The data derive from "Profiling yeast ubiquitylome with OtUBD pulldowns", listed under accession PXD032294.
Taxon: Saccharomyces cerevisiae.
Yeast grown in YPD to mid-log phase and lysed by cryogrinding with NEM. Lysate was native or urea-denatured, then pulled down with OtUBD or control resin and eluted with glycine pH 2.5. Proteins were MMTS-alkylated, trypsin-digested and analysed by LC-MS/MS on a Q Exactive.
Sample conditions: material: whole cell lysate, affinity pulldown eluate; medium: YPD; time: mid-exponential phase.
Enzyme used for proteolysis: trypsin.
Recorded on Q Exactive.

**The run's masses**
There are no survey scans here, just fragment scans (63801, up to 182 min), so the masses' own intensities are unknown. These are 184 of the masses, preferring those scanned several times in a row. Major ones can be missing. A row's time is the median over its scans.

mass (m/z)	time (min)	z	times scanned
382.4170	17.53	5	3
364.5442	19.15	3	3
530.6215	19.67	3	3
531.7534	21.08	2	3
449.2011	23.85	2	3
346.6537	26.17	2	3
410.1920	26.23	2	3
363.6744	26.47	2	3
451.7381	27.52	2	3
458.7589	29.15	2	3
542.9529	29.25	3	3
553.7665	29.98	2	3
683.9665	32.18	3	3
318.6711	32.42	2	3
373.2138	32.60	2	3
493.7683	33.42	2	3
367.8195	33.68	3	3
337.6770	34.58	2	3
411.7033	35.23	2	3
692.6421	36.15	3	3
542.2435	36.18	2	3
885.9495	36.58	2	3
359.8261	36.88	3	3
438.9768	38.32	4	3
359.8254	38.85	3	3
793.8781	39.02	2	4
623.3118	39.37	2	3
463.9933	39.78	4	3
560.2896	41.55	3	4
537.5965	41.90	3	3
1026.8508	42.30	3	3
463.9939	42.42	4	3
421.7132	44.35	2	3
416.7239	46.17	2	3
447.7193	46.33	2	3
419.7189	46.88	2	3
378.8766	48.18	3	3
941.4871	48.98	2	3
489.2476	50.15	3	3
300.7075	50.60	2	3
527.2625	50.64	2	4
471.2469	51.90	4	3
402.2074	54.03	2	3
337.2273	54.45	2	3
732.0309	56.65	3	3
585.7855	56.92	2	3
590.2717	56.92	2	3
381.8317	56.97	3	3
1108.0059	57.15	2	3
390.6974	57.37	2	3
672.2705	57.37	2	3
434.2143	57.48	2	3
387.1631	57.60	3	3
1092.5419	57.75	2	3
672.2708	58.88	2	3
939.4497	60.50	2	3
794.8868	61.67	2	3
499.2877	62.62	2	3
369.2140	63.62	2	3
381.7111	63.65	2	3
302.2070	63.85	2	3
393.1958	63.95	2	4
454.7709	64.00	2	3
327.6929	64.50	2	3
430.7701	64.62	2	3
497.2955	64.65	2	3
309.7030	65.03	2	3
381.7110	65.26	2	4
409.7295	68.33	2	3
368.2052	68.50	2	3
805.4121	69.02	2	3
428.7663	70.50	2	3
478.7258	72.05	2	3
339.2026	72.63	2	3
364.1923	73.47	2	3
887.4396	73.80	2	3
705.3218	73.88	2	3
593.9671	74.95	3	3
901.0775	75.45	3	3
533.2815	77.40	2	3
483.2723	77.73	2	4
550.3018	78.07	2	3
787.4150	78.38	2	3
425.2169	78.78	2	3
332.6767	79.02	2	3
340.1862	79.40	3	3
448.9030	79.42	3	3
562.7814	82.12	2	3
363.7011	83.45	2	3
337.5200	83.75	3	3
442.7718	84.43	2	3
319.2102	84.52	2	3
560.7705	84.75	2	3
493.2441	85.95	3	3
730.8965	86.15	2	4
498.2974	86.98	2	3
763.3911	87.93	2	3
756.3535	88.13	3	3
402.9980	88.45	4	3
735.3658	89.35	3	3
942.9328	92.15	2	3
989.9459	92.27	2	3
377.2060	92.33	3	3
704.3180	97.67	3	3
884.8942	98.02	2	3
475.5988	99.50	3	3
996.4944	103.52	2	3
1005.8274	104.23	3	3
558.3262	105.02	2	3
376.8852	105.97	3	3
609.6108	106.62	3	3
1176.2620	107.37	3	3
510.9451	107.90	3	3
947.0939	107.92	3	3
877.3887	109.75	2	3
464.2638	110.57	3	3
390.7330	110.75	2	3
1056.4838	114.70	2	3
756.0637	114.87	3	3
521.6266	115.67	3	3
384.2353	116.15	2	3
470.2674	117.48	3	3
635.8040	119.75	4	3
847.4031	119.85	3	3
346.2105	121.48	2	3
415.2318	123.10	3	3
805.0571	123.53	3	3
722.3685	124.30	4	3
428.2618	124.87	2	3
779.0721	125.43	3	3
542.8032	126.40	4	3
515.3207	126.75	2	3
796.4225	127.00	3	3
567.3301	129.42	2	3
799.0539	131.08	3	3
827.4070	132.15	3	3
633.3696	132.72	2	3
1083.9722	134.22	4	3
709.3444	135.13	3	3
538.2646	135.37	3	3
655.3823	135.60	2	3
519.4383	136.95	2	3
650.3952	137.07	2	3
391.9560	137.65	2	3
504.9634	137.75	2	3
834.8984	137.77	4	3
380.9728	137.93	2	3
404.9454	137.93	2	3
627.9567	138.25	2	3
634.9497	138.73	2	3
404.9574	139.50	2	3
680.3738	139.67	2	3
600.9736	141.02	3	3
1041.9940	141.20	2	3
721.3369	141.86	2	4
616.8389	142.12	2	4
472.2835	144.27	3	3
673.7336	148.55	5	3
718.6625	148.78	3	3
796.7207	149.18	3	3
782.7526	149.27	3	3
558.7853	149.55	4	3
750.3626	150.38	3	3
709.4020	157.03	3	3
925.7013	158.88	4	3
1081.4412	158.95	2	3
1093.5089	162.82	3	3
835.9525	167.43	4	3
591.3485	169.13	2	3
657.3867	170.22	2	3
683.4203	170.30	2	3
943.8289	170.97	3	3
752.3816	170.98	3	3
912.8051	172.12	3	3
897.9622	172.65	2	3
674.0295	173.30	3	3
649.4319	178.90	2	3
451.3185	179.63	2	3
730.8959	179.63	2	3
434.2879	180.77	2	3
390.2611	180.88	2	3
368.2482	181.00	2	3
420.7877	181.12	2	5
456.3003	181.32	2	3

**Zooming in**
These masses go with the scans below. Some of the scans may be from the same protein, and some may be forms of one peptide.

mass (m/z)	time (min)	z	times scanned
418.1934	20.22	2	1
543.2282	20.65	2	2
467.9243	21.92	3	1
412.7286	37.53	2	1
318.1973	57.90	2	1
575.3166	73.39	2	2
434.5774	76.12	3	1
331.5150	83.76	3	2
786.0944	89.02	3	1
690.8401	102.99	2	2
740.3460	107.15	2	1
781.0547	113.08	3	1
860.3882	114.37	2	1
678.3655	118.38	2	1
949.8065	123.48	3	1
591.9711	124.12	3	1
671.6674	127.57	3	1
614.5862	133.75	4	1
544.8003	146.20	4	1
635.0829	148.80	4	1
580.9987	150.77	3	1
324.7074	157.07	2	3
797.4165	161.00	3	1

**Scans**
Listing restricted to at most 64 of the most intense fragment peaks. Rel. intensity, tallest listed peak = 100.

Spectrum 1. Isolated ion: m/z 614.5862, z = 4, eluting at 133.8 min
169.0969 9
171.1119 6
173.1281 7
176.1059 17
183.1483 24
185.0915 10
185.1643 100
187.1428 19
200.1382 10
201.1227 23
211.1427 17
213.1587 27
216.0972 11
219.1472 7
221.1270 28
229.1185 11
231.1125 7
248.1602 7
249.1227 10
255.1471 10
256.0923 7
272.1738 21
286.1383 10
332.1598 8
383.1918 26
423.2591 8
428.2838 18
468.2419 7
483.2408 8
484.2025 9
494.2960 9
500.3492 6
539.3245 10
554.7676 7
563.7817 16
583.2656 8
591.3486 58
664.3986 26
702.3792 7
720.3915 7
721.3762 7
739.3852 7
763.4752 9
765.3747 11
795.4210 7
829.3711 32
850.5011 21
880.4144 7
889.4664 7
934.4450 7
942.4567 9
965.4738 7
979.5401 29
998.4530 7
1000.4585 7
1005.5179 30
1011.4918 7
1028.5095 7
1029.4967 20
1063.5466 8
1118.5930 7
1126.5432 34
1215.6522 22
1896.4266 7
Interpreted peaks:
423.2591 → y3 +YLK
494.2960 → y4 +A
591.3486 → y5 +P
720.3915 → y6 +E
1005.5179 → y9 +GDI
1118.5930 → y10 +L
1215.6522 → y11 +P
213.1587 → b2 +LV
702.3792 → y6-H2O
468.2419 → b5-NH3
185.1643 → a2
286.1383 → LGD internal
332.1598 → PAY internal
383.1918 → PLGD internal
First choice: LVNTGFEHTKLPLGDIEPAYLK, probability 0.90
Source protein: Biotin--protein ligase (BPL1, P48445)

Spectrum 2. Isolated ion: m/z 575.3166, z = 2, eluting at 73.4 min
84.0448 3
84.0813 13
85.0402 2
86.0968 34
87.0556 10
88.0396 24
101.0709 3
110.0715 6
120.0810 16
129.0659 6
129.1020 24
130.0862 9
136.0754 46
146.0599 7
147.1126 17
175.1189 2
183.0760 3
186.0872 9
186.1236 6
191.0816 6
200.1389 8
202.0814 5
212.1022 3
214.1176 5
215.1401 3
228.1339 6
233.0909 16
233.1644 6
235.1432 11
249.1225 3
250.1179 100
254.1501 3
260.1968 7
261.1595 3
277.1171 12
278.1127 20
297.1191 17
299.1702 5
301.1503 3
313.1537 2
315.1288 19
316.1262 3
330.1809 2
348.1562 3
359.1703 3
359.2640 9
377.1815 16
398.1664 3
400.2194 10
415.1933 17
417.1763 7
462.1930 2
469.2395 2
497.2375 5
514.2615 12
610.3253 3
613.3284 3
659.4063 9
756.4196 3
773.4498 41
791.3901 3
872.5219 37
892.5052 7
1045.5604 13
Interpreted peaks:
147.1126 → y1 +K
260.1968 → y2 +L
359.2640 → y3 +V
659.4063 → y6 +SNV
773.4498 → y7 +N
872.5219 → y8 +V
278.1127 → b2 +NY
377.1815 → b3 +V
129.1020 → y1-H2O
130.0862 → y1-NH3
756.4196 → y7-NH3
359.1703 → b3-H2O
87.0556 → a1
250.1179 → a2
186.1236 → VN-CO internal
202.0814 → NS internal
214.1176 → VN internal
301.1503 → VNS internal
316.1262 → NSN internal
400.2194 → SNVV internal
415.1933 → VNSN internal
84.0813 → immonium K-NH3
86.0968 → immonium L/I
136.0754 → immonium Y
First choice: NYVNSNVVLK, probability 0.99
Source protein: Tricalbin-2 (TCB2, P48231)

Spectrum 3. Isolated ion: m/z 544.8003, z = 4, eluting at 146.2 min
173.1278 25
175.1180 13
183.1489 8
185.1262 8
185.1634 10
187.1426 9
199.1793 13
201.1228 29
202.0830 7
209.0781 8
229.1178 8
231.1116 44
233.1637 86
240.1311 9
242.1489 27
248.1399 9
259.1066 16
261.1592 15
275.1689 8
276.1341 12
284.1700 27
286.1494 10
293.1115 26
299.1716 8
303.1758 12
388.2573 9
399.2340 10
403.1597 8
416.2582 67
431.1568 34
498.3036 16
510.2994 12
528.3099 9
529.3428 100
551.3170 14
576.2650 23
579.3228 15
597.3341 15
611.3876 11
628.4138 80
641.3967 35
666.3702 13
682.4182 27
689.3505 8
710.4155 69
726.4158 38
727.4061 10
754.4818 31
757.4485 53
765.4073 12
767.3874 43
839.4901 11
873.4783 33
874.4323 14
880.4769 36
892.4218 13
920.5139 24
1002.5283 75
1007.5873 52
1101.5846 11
Interpreted peaks:
284.1700 → y2 +HK
498.3036 → y4 +TL
611.3876 → y5 +I
726.4158 → y6 +D
839.4901 → y7 +L
1007.5873 → y9 +PA
261.1592 → b2 +FL
233.1637 → a2
First choice: FLQFINDKYPALDITLHK, probability 0.90
Source protein: Serine/threonine-protein kinase PSK1 (PSK1, P31374)
Probable second peptide in the scan: ERLPTLYEVLIQR (3+), giving y1 175.1180, b2 286.1494, y2 303.1758, b3 399.2340, y3 416.2582, y4 529.3428, b5 597.3341, y5 628.4138, b6 710.4155, b7 873.4783, y7 920.5139, b8 1002.5283

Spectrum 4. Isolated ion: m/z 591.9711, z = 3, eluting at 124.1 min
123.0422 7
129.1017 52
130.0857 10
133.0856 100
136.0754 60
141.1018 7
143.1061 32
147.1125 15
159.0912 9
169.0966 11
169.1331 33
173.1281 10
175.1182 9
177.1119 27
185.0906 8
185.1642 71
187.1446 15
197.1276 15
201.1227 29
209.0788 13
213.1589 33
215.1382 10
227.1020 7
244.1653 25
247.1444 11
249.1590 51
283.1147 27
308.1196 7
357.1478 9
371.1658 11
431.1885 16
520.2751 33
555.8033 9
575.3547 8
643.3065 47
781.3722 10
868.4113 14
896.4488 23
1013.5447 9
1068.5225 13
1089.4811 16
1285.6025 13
Interpreted peaks: -
First choice: none found

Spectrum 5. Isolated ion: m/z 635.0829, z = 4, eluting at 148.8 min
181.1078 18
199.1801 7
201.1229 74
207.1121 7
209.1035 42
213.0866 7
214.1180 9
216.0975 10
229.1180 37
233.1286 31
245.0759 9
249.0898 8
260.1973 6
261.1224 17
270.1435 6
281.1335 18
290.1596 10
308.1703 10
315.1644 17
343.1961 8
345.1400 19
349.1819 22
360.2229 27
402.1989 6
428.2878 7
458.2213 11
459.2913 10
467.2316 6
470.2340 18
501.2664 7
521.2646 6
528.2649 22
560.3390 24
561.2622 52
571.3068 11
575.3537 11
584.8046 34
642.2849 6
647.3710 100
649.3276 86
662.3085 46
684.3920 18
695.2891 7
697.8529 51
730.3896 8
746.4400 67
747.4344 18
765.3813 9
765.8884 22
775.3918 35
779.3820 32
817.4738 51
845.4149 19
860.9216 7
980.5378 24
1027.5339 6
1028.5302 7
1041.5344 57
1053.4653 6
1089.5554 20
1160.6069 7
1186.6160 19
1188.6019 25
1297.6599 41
Interpreted peaks:
360.2229 → y3 +NVK
459.2913 → y4 +V
560.3390 → y5 +T
647.3710 → y6 +S
746.4400 → y7 +V
817.4738 → y8 +A
980.5378 → y9 +Y
209.1035 → b2 +HA
308.1703 → b3 +V
528.2649 → b9²⁺
584.8046 → b10²⁺ +L
1297.6599 → b11 +E
649.3276 → b11²⁺
697.8529 → b12²⁺ +P
779.3820 → b13²⁺ +Y
860.9216 → b14²⁺ +Y
343.1961 → y3-NH3
290.1596 → b3-H2O
181.1078 → a2
201.1229 → SL internal
214.1180 → VN internal
229.1180 → VE internal
233.1286 → PY-CO internal
261.1224 → PY internal
315.1644 → TVN internal
402.1989 → STVN internal
First choice: HAVESLRDFLEPYYAVSTVNVK, probability 0.99
Source protein: Biotin--protein ligase (BPL1, P48445)

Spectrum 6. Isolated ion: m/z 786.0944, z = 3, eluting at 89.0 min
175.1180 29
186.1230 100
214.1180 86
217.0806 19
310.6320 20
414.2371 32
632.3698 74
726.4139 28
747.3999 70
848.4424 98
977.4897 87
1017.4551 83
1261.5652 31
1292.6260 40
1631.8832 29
Interpreted peaks:
175.1180 → y1 +R
632.3698 → y6
747.3999 → y7 +N[Deamidated]
848.4424 → y8 +T
977.4897 → y9 +E
1292.6260 → y12 +SEV
214.1180 → b2 +NV
726.4139 → b7
186.1230 → a2
217.0806 → SE internal
First choice: NVVKDAVPIKSEVETN[Deamidated]GTSIVR, probability 0.90
Source protein: Tricalbin-2 (TCB2, P48231)

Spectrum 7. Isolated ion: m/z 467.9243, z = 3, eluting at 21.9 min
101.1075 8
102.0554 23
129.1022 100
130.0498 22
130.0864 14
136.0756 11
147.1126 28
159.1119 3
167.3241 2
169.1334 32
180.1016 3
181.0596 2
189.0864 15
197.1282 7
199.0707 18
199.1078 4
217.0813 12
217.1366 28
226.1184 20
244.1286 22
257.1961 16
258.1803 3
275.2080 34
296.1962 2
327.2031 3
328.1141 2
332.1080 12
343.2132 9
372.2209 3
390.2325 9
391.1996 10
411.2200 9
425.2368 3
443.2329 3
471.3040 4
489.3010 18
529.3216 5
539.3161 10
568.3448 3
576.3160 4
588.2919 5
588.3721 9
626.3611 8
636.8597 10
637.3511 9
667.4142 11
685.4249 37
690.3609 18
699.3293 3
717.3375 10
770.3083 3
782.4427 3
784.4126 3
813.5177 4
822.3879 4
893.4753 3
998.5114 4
Interpreted peaks:
147.1126 → y1 +K
275.2080 → y2 +K
390.2325 → y3 +D
489.3010 → y4 +V
588.3721 → y5 +V
685.4249 → y6 +P
343.2132 → y6²⁺
813.5177 → y7 +K
471.3040 → y8²⁺ +K
636.8597 → y11²⁺ +SED
130.0498 → b1 +[Acetyl]-S
217.0813 → b2 +S
717.3375 → b6
129.1022 → y1-H2O
130.0864 → y1-NH3
257.1961 → y2-H2O
258.1803 → y2-NH3
372.2209 → y3-H2O
667.4142 → y6-H2O
199.0707 → b2-H2O
328.1141 → b3-H2O
699.3293 → b6-H2O
102.0554 → a1
189.0864 → a2
169.1334 → PV-CO internal
197.1282 → PV internal
244.1286 → DK internal
296.1962 → PVV internal
332.1080 → SED internal
411.2200 → PVVD internal
539.3161 → PVVDK internal
101.1075 → immonium K
First choice: [Acetyl]-SSEDKKPVVDKK, probability 0.99
Source protein: Ran-specific GTPase-activating protein 1 (YRB1, P41920)

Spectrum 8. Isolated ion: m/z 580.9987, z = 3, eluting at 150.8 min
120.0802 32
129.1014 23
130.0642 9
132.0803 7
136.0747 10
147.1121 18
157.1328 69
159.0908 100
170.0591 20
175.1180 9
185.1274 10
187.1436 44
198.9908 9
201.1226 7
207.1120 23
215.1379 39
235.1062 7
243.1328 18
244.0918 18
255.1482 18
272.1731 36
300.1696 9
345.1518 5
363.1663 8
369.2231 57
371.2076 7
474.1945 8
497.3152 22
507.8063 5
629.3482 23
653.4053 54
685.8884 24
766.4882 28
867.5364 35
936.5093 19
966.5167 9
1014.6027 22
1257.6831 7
Interpreted peaks:
175.1180 → y1 +R
272.1731 → y2 +P
369.2231 → y3 +P
497.3152 → y4 +K
653.4053 → y6 +GV
766.4882 → y7 +L
867.5364 → y8 +T
1014.6027 → y9 +F
507.8063 → y9²⁺
1257.6831 → y11 +DQ
629.3482 → y11²⁺
685.8884 → y12²⁺ +L
185.1274 → b2 +AI
371.2076 → b3 +W
157.1328 → a2
187.1436 → TL-CO internal
215.1379 → TL internal
244.0918 → DQ internal
300.1696 → IW internal
120.0802 → immonium F
159.0908 → immonium W
First choice: AIWLDQFTLGVKPPR, probability 0.99
Source protein: Tricalbin-2 (TCB2, P48231)

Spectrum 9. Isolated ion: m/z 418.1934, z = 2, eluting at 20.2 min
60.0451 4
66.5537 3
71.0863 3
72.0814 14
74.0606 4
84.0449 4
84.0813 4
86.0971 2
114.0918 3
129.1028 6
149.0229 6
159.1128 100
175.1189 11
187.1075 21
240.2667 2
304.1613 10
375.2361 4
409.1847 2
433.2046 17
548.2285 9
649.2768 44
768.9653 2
Interpreted peaks:
175.1189 → y1 +R
304.1613 → y2 +E
433.2046 → y3 +E
548.2285 → y4 +D
649.2768 → y5 +T
187.1075 → b2 +SV
60.0451 → a1
159.1128 → a2
409.1847 → precursor-H2O²⁺
72.0814 → immonium V
74.0606 → immonium T
84.0449 → immonium E-H2O
First choice: SVTDEER, probability 0.99
Source protein: Coatomer subunit beta (SEC26, P41810)

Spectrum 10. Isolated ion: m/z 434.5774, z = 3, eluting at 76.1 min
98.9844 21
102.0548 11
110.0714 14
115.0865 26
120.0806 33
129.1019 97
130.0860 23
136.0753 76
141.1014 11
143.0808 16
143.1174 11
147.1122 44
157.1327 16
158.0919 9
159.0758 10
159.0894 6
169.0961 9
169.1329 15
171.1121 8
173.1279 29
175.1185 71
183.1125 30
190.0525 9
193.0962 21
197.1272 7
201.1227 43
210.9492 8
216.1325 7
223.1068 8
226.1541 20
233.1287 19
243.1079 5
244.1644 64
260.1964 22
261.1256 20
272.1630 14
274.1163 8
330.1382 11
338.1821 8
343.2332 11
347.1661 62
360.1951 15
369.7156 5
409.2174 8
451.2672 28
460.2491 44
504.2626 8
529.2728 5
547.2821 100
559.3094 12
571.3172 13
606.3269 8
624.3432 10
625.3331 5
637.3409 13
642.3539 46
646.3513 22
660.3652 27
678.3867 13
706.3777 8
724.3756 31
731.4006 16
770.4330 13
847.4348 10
Interpreted peaks:
175.1185 → y1 +R
347.1661 → y3 +GD
460.2491 → y4 +L
547.2821 → y5 +S
660.3652 → y6 +L
731.4006 → y7 +A
216.1325 → b2 +SK
571.3172 → b6
642.3539 → b7 +A
158.0919 → y1-NH3
330.1382 → y3-NH3
529.2728 → y5-H2O
624.3432 → b7-H2O
625.3331 → b7-NH3
243.1079 → GQG internal
First choice: SKGQGLALSLGDR, probability 0.98
Source protein: Coatomer subunit beta (SEC26, P41810)

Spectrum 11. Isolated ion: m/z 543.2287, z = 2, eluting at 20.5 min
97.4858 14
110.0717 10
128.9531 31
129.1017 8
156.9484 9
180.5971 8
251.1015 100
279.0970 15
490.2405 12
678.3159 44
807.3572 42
Interpreted peaks:
490.2405 → y4
678.3159 → y6 +ST
807.3572 → y7 +E
279.0970 → b2 +DY
251.1015 → a2
First choice: DYESTNSNR, probability 0.90
Source protein: Tricalbin-2 (TCB2, P48231)

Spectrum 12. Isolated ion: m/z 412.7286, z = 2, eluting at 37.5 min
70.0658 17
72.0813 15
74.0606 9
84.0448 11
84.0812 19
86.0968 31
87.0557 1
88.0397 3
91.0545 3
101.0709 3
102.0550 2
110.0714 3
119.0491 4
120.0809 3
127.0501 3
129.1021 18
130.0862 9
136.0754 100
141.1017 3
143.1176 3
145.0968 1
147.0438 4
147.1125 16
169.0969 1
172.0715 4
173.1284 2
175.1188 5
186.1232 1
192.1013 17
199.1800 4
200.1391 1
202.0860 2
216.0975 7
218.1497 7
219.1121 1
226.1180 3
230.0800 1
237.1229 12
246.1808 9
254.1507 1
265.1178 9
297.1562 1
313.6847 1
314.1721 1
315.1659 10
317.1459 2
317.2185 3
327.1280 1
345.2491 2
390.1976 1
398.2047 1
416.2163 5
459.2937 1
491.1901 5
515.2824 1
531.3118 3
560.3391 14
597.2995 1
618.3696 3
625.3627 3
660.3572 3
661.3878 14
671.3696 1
Interpreted peaks:
147.1125 → y1 +K
246.1808 → y2 +V
345.2491 → y3 +V
459.2937 → y4 +N
560.3391 → y5 +T
661.3878 → y6 +T
265.1178 → b2 +YT
129.1021 → y1-H2O
130.0862 → y1-NH3
237.1229 → a2
216.0975 → TN internal
297.1562 → TNV-H2O internal
315.1659 → TNV internal
317.1459 → TTN internal
416.2163 → TTNV internal
72.0813 → immonium V
74.0606 → immonium T
84.0812 → immonium K-NH3
87.0557 → immonium N
136.0754 → immonium Y
First choice: YTTNVVK, probability 0.99
Source protein: Tricalbin-2 (TCB2, P48231)

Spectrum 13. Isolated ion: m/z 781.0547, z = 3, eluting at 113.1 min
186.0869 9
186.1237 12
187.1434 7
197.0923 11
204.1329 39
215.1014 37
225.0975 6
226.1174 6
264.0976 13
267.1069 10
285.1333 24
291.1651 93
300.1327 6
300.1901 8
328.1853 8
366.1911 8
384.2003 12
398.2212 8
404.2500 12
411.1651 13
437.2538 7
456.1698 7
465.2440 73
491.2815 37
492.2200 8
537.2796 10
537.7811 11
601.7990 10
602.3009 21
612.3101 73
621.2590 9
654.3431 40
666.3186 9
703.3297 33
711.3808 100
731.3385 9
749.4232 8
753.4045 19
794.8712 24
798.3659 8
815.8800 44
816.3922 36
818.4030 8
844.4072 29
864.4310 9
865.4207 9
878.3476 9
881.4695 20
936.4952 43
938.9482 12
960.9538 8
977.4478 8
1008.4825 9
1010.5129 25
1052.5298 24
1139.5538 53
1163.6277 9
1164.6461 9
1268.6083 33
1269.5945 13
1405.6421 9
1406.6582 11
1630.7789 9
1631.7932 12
Interpreted peaks:
204.1329 → y2 +GK
291.1651 → y3 +S
404.2500 → y4 +I
491.2815 → y5 +S
654.3431 → y6 +Y
753.4045 → y7 +V
881.4695 → y8 +Q
1010.5129 → y9 +E
1139.5538 → y10 +E
1268.6083 → y11 +E
1405.6421 → y12 +H
703.3297 → y12²⁺
1630.7789 → y14 +PQ
815.8800 → y14²⁺
865.4207 → y15²⁺ +V
938.9482 → y16²⁺ +F
215.1014 → b2 +[Acetyl]-AT
328.1853 → b3 +L
465.2440 → b4 +H
612.3101 → b5 +F
711.3808 → b6 +V
936.4952 → b8 +PQ
537.2796 → b9²⁺ +H
601.7990 → b10²⁺ +E
666.3186 → b11²⁺ +E
794.8712 → b13²⁺ +EQ
844.4072 → b14²⁺ +V
186.1237 → y2-H2O
197.0923 → b2-H2O
300.1901 → a3
226.1174 → PQ internal
267.1069 → HE internal
285.1333 → HF internal
384.2003 → HFV internal
492.2200 → PQHE internal
621.2590 → PQHEE internal
537.7811 → b9²⁺ isotope
1631.7932 → y14 isotope
First choice: [Acetyl]-ATLHFVPQHEEEQVYSISGK, probability 0.99
Source protein: Ran GTPase-activating protein 1 (RNA1, P11745)

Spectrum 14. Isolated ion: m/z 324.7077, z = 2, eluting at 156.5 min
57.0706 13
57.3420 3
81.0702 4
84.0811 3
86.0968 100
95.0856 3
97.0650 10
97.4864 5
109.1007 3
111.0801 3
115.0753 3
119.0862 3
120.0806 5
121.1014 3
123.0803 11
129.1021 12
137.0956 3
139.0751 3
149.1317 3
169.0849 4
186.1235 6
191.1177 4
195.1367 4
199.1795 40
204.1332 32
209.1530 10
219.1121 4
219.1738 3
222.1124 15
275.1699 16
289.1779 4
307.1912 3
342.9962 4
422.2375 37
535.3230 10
Interpreted peaks: -
First choice: no reliable match

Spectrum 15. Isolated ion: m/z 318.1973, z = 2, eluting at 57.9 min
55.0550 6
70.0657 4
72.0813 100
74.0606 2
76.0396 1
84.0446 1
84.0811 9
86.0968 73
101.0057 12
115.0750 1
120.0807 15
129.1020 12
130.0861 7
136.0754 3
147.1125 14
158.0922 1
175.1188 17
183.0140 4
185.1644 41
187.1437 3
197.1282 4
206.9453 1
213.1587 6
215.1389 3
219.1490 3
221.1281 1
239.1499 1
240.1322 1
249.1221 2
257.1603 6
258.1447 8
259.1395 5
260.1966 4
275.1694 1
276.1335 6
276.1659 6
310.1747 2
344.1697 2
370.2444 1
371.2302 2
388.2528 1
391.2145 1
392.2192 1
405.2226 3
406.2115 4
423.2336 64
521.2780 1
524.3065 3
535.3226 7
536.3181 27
Interpreted peaks: -
First choice: unidentified

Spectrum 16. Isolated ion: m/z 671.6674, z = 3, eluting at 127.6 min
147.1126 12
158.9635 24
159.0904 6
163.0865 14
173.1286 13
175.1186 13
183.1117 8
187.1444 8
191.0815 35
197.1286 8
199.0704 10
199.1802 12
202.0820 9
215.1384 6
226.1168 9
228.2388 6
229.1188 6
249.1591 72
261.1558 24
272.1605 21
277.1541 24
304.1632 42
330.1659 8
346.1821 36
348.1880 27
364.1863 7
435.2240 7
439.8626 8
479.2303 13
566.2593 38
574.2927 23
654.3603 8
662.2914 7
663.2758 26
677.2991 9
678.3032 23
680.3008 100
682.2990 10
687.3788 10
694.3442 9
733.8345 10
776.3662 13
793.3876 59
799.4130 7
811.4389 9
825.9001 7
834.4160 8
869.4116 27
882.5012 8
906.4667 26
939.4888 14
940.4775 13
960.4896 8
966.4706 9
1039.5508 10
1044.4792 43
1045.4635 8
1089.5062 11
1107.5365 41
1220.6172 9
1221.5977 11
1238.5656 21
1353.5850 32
Interpreted peaks:
147.1126 → y1 +K
261.1558 → y2 +N
348.1880 → y3 +S
479.2303 → y4 +M
566.2593 → y5 +S
680.3008 → y6 +N
793.3876 → y7 +L
906.4667 → y8 +L
1107.5365 → b10
1220.6172 → b11 +L
662.2914 → y6-H2O
663.2758 → y6-NH3
776.3662 → y7-NH3
960.4896 → b9-H2O
330.1659 → SEL internal
First choice: SKLEQTFGSELLNSMSNK, probability 0.99
Source protein: Sorting assembly machinery 37 kDa subunit (SAM37, P50110)

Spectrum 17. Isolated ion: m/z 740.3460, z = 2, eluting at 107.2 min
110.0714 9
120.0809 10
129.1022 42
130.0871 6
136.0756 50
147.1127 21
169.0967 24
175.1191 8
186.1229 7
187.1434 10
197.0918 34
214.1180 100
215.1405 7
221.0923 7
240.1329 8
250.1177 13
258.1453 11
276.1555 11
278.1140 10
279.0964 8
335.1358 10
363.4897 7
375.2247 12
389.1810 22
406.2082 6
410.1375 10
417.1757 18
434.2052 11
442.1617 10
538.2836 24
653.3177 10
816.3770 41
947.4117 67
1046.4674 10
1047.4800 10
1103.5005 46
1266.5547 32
Interpreted peaks:
147.1127 → y1 +K
276.1555 → y2 +E
375.2247 → y3 +V
538.2836 → y4 +Y
653.3177 → y5 +D
816.3770 → y6 +Y
947.4117 → y7 +M
1046.4674 → y8 +V
1103.5005 → y9 +G
1266.5547 → y10 +Y
214.1180 → b2 +VN
434.2052 → b4 +YG
129.1022 → y1-H2O
130.0871 → y1-NH3
258.1453 → y2-H2O
197.0918 → b2-NH3
417.1757 → b4-NH3
186.1229 → a2
406.2082 → a4
221.0923 → YG internal
250.1177 → NY-CO internal
278.1140 → NY internal
279.0964 → YD internal
335.1358 → NYG internal
410.1375 → MYD internal
442.1617 → YDY internal
136.0756 → immonium Y
1047.4800 → y8 isotope
First choice: VNYGVMYDYVEK, probability 0.99
Source protein: Putative mitochondrial cysteine synthase (MCY1, P53206)

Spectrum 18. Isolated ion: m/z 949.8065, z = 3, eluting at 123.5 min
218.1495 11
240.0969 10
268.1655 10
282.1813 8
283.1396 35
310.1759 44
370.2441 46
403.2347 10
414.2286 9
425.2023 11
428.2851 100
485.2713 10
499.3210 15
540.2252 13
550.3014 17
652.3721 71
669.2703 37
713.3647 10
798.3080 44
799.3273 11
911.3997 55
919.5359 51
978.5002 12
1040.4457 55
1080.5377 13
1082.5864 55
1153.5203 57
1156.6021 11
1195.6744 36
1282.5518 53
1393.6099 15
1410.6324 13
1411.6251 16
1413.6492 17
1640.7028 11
Interpreted peaks:
310.1759 → y2 +YK
425.2023 → y3 +D
540.2252 → y4 +D
669.2703 → y5 +E
798.3080 → y6 +E
911.3997 → y7 +L
1040.4457 → y8 +E
1153.5203 → y9 +L
1282.5518 → y10 +E
1410.6324 → y11 +Q
370.2441 → b4
652.3721 → b7 +PGQ
919.5359 → b10 +PGL
1082.5864 → b11 +Y
1195.6744 → b12 +I
1393.6099 → y11-NH3
282.1813 → b3-NH3
268.1655 → PGL internal
283.1396 → PGQ internal
1411.6251 → y11 isotope
First choice: KLGAPGQPGLYINQQELELEEDDYK, probability 0.99
Source protein: Transposon Ty1-OR Gag-Pol polyprotein (TY1B-OR, Q92393) (or a close relative)

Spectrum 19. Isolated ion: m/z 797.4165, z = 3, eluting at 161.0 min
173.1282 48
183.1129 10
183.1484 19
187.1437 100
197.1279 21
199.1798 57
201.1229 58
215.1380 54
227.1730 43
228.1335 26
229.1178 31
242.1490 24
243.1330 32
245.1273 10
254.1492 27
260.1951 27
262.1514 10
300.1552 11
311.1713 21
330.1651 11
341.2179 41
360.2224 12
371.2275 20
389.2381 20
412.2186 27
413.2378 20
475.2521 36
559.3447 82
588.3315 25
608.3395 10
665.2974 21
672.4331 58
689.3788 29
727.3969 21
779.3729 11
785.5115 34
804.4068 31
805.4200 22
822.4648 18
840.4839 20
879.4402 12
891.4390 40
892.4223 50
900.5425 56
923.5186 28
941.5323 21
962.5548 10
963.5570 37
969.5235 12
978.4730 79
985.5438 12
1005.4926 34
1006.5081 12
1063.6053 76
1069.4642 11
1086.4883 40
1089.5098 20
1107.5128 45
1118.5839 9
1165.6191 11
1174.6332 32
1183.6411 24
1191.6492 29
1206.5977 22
Interpreted peaks:
260.1951 → y2 +IK
389.2381 → y3 +E
559.3447 → y5 +GL
672.4331 → y6 +L
785.5115 → y7 +I
900.5425 → y8 +D
1063.6053 → y9 +Y
1191.6492 → y10 +Q
227.1730 → b2 +II
341.2179 → b3 +N
727.3969 → b7
1086.4883 → b10 +DDE
371.2275 → y3-H2O
1174.6332 → y10-NH3
1069.4642 → b10-NH3
199.1798 → a2
300.1552 → LGE internal
413.2378 → LGLE internal
First choice: IINLGESDDEIQYDILGLEIK, probability 0.99
Source protein: Transposon Ty1-OR Gag-Pol polyprotein (TY1B-OR, Q92393) (or a close relative)

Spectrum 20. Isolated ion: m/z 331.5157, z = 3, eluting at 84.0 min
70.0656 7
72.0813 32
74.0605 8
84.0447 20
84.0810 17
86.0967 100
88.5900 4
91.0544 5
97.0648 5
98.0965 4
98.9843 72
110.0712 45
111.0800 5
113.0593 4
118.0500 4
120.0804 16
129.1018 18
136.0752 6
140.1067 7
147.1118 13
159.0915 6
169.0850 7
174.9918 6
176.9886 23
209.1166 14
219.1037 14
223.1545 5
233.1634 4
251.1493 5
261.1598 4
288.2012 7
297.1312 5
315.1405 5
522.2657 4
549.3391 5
Interpreted peaks: -
First choice: unknown

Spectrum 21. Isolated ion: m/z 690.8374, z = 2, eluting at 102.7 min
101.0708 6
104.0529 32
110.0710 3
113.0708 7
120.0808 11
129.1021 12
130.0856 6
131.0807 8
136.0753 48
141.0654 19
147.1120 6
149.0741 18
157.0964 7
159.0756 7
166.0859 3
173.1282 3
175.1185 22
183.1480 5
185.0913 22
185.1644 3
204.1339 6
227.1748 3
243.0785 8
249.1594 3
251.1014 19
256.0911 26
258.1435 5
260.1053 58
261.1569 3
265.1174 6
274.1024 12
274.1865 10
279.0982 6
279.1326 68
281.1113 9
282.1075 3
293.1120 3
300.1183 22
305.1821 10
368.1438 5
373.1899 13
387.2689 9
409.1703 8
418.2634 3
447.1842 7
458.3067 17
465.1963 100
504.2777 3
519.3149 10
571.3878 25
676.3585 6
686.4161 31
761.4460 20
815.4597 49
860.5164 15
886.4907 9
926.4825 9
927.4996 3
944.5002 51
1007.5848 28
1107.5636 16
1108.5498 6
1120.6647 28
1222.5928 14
Interpreted peaks:
175.1185 → y1 +R
274.1865 → y2 +V
387.2689 → y3 +I
458.3067 → y4 +A
571.3878 → y5 +L
686.4161 → y6 +D
815.4597 → y7 +E
944.5002 → y8 +E
1107.5636 → y9 +Y
1222.5928 → y10 +D
159.0756 → b2 +GT
274.1024 → b3 +D
926.4825 → y8-H2O
141.0654 → b2-H2O
256.0911 → b3-H2O
131.0807 → a2
136.0753 → immonium Y
First choice: GTDYEEDLAIVR, probability 0.99
Source protein: Sorting assembly machinery 37 kDa subunit (SAM37, P50110)

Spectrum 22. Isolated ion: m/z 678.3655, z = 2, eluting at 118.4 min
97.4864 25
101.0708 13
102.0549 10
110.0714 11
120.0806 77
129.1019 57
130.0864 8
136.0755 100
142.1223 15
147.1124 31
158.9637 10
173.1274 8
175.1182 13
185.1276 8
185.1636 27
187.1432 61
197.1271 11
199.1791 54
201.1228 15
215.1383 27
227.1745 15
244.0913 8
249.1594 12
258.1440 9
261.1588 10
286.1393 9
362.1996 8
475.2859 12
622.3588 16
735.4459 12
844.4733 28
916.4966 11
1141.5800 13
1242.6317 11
Interpreted peaks:
147.1124 → y1 +K
362.1996 → y3 +NT
475.2859 → y4 +L
622.3588 → y5 +F
735.4459 → y6 +L
1141.5800 → y9 +DYQ
1242.6317 → y10 +T
215.1383 → b2 +LT
129.1019 → y1-H2O
130.0864 → y1-NH3
197.1271 → b2-H2O
187.1432 → a2
261.1588 → LF internal
101.0708 → immonium Q
120.0806 → immonium F
136.0755 → immonium Y
First choice: LTDYQLFLNTK, probability 0.99
Source protein: Sorting assembly machinery 37 kDa subunit (SAM37, P50110)

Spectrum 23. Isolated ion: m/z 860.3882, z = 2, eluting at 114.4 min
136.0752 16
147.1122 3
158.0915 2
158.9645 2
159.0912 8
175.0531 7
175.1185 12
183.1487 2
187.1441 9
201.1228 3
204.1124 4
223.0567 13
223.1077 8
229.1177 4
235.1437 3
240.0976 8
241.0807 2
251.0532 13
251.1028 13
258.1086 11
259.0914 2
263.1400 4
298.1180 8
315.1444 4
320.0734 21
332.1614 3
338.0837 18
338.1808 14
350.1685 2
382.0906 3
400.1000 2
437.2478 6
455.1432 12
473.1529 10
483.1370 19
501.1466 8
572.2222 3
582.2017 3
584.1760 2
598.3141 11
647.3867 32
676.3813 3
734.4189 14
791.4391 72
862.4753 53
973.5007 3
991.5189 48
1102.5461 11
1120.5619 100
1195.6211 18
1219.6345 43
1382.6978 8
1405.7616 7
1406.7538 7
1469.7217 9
Interpreted peaks:
175.1185 → y1 +R
338.1808 → y2 +Y
437.2478 → y3 +V
647.3867 → y5 +PL
734.4189 → y6 +S
791.4391 → y7 +G
862.4753 → y8 +A
991.5189 → y9 +E
1120.5619 → y10 +E
1219.6345 → y11 +V
1382.6978 → y12 +Y
1469.7217 → y13 +S
251.0532 → b2 +TC[Methylthio]
338.0837 → b3 +S
501.1466 → b4 +Y
158.0915 → y1-NH3
973.5007 → y9-H2O
1102.5461 → y10-H2O
320.0734 → b3-H2O
483.1370 → b4-H2O
582.2017 → b5-H2O
223.0567 → a2
473.1529 → a4
201.1228 → VE-CO internal
223.1077 → SY-CO internal
229.1177 → VE internal
235.1437 → YV-CO internal
240.0976 → EAG-H2O internal
241.0807 → EE-H2O internal
251.1028 → SY internal
258.1086 → EAG internal
259.0914 → EE internal
263.1400 → YV internal
332.1614 → SYV-H2O internal
350.1685 → SYV internal
382.0906 → C[Methylthio]SY-H2O internal
400.1000 → C[Methylthio]SY internal
136.0752 → immonium Y
First choice: TC[Methylthio]SYVEEAGSPLVYR, probability 0.99
Source protein: DNA-directed RNA polymerase II subunit RPB9 (RPB9, P27999)

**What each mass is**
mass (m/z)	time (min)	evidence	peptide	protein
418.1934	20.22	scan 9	SVTDEER	SEC26
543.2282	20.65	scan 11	DYESTNSNR	TCB2
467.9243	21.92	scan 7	[Acetyl]-SSEDKKPVVDKK	YRB1
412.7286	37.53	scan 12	YTTNVVK	TCB2
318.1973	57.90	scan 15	unassigned	-
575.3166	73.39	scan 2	NYVNSNVVLK	TCB2
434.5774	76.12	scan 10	SKGQGLALSLGDR	SEC26
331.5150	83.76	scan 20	unassigned	-
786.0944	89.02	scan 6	NVVKDAVPIKSEVETN[Deamidated]GTSIVR	TCB2
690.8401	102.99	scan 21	GTDYEEDLAIVR	SAM37
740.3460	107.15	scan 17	VNYGVMYDYVEK	MCY1
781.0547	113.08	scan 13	[Acetyl]-ATLHFVPQHEEEQVYSISGK	RNA1
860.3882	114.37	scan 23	TC[Methylthio]SYVEEAGSPLVYR	RPB9
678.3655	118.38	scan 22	LTDYQLFLNTK	SAM37
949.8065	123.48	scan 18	KLGAPGQPGLYINQQELELEEDDYK	TY1B-OR (or a close relative)
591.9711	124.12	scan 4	unassigned	-
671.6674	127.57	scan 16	SKLEQTFGSELLNSMSNK	SAM37
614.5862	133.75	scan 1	LVNTGFEHTKLPLGDIEPAYLK	BPL1
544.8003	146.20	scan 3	FLQFINDKYPALDITLHK	PSK1
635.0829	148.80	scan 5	HAVESLRDFLEPYYAVSTVNVK	BPL1
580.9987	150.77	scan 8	AIWLDQFTLGVKPPR	TCB2
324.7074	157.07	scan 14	unassigned	-
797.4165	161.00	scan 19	IINLGESDDEIQYDILGLEIK	TY1B-OR (or a close relative)

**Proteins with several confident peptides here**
- Scans 1 and 5: 2 peptides of Biotin--protein ligase (BPL1, P48445). These scans cover residues 18-39 and 508-529 of its 690 residues.
- Scans 2, 6, 8, 11 and 12: 5 peptides of Tricalbin-2 (TCB2, P48231). These scans cover residues 29-50, 210-224, 262-271, 1056-1064 and 1109-1115 of its 1178 residues.
- Scans 9 and 10: 2 peptides of Coatomer subunit beta (SEC26, P41810). These scans cover residues 540-546 and 945-957 of its 973 residues.
- Scans 16, 21 and 22: 3 peptides of Sorting assembly machinery 37 kDa subunit (SAM37, P50110). These scans cover residues 93-104, 125-135 and 273-290 of its 327 residues.
- Scans 18 and 19: 2 peptides of Transposon Ty1-OR Gag-Pol polyprotein (TY1B-OR, Q92393). These scans cover residues 1454-1474 and 1506-1530 of its 1755 residues. Each could also come from a close relative.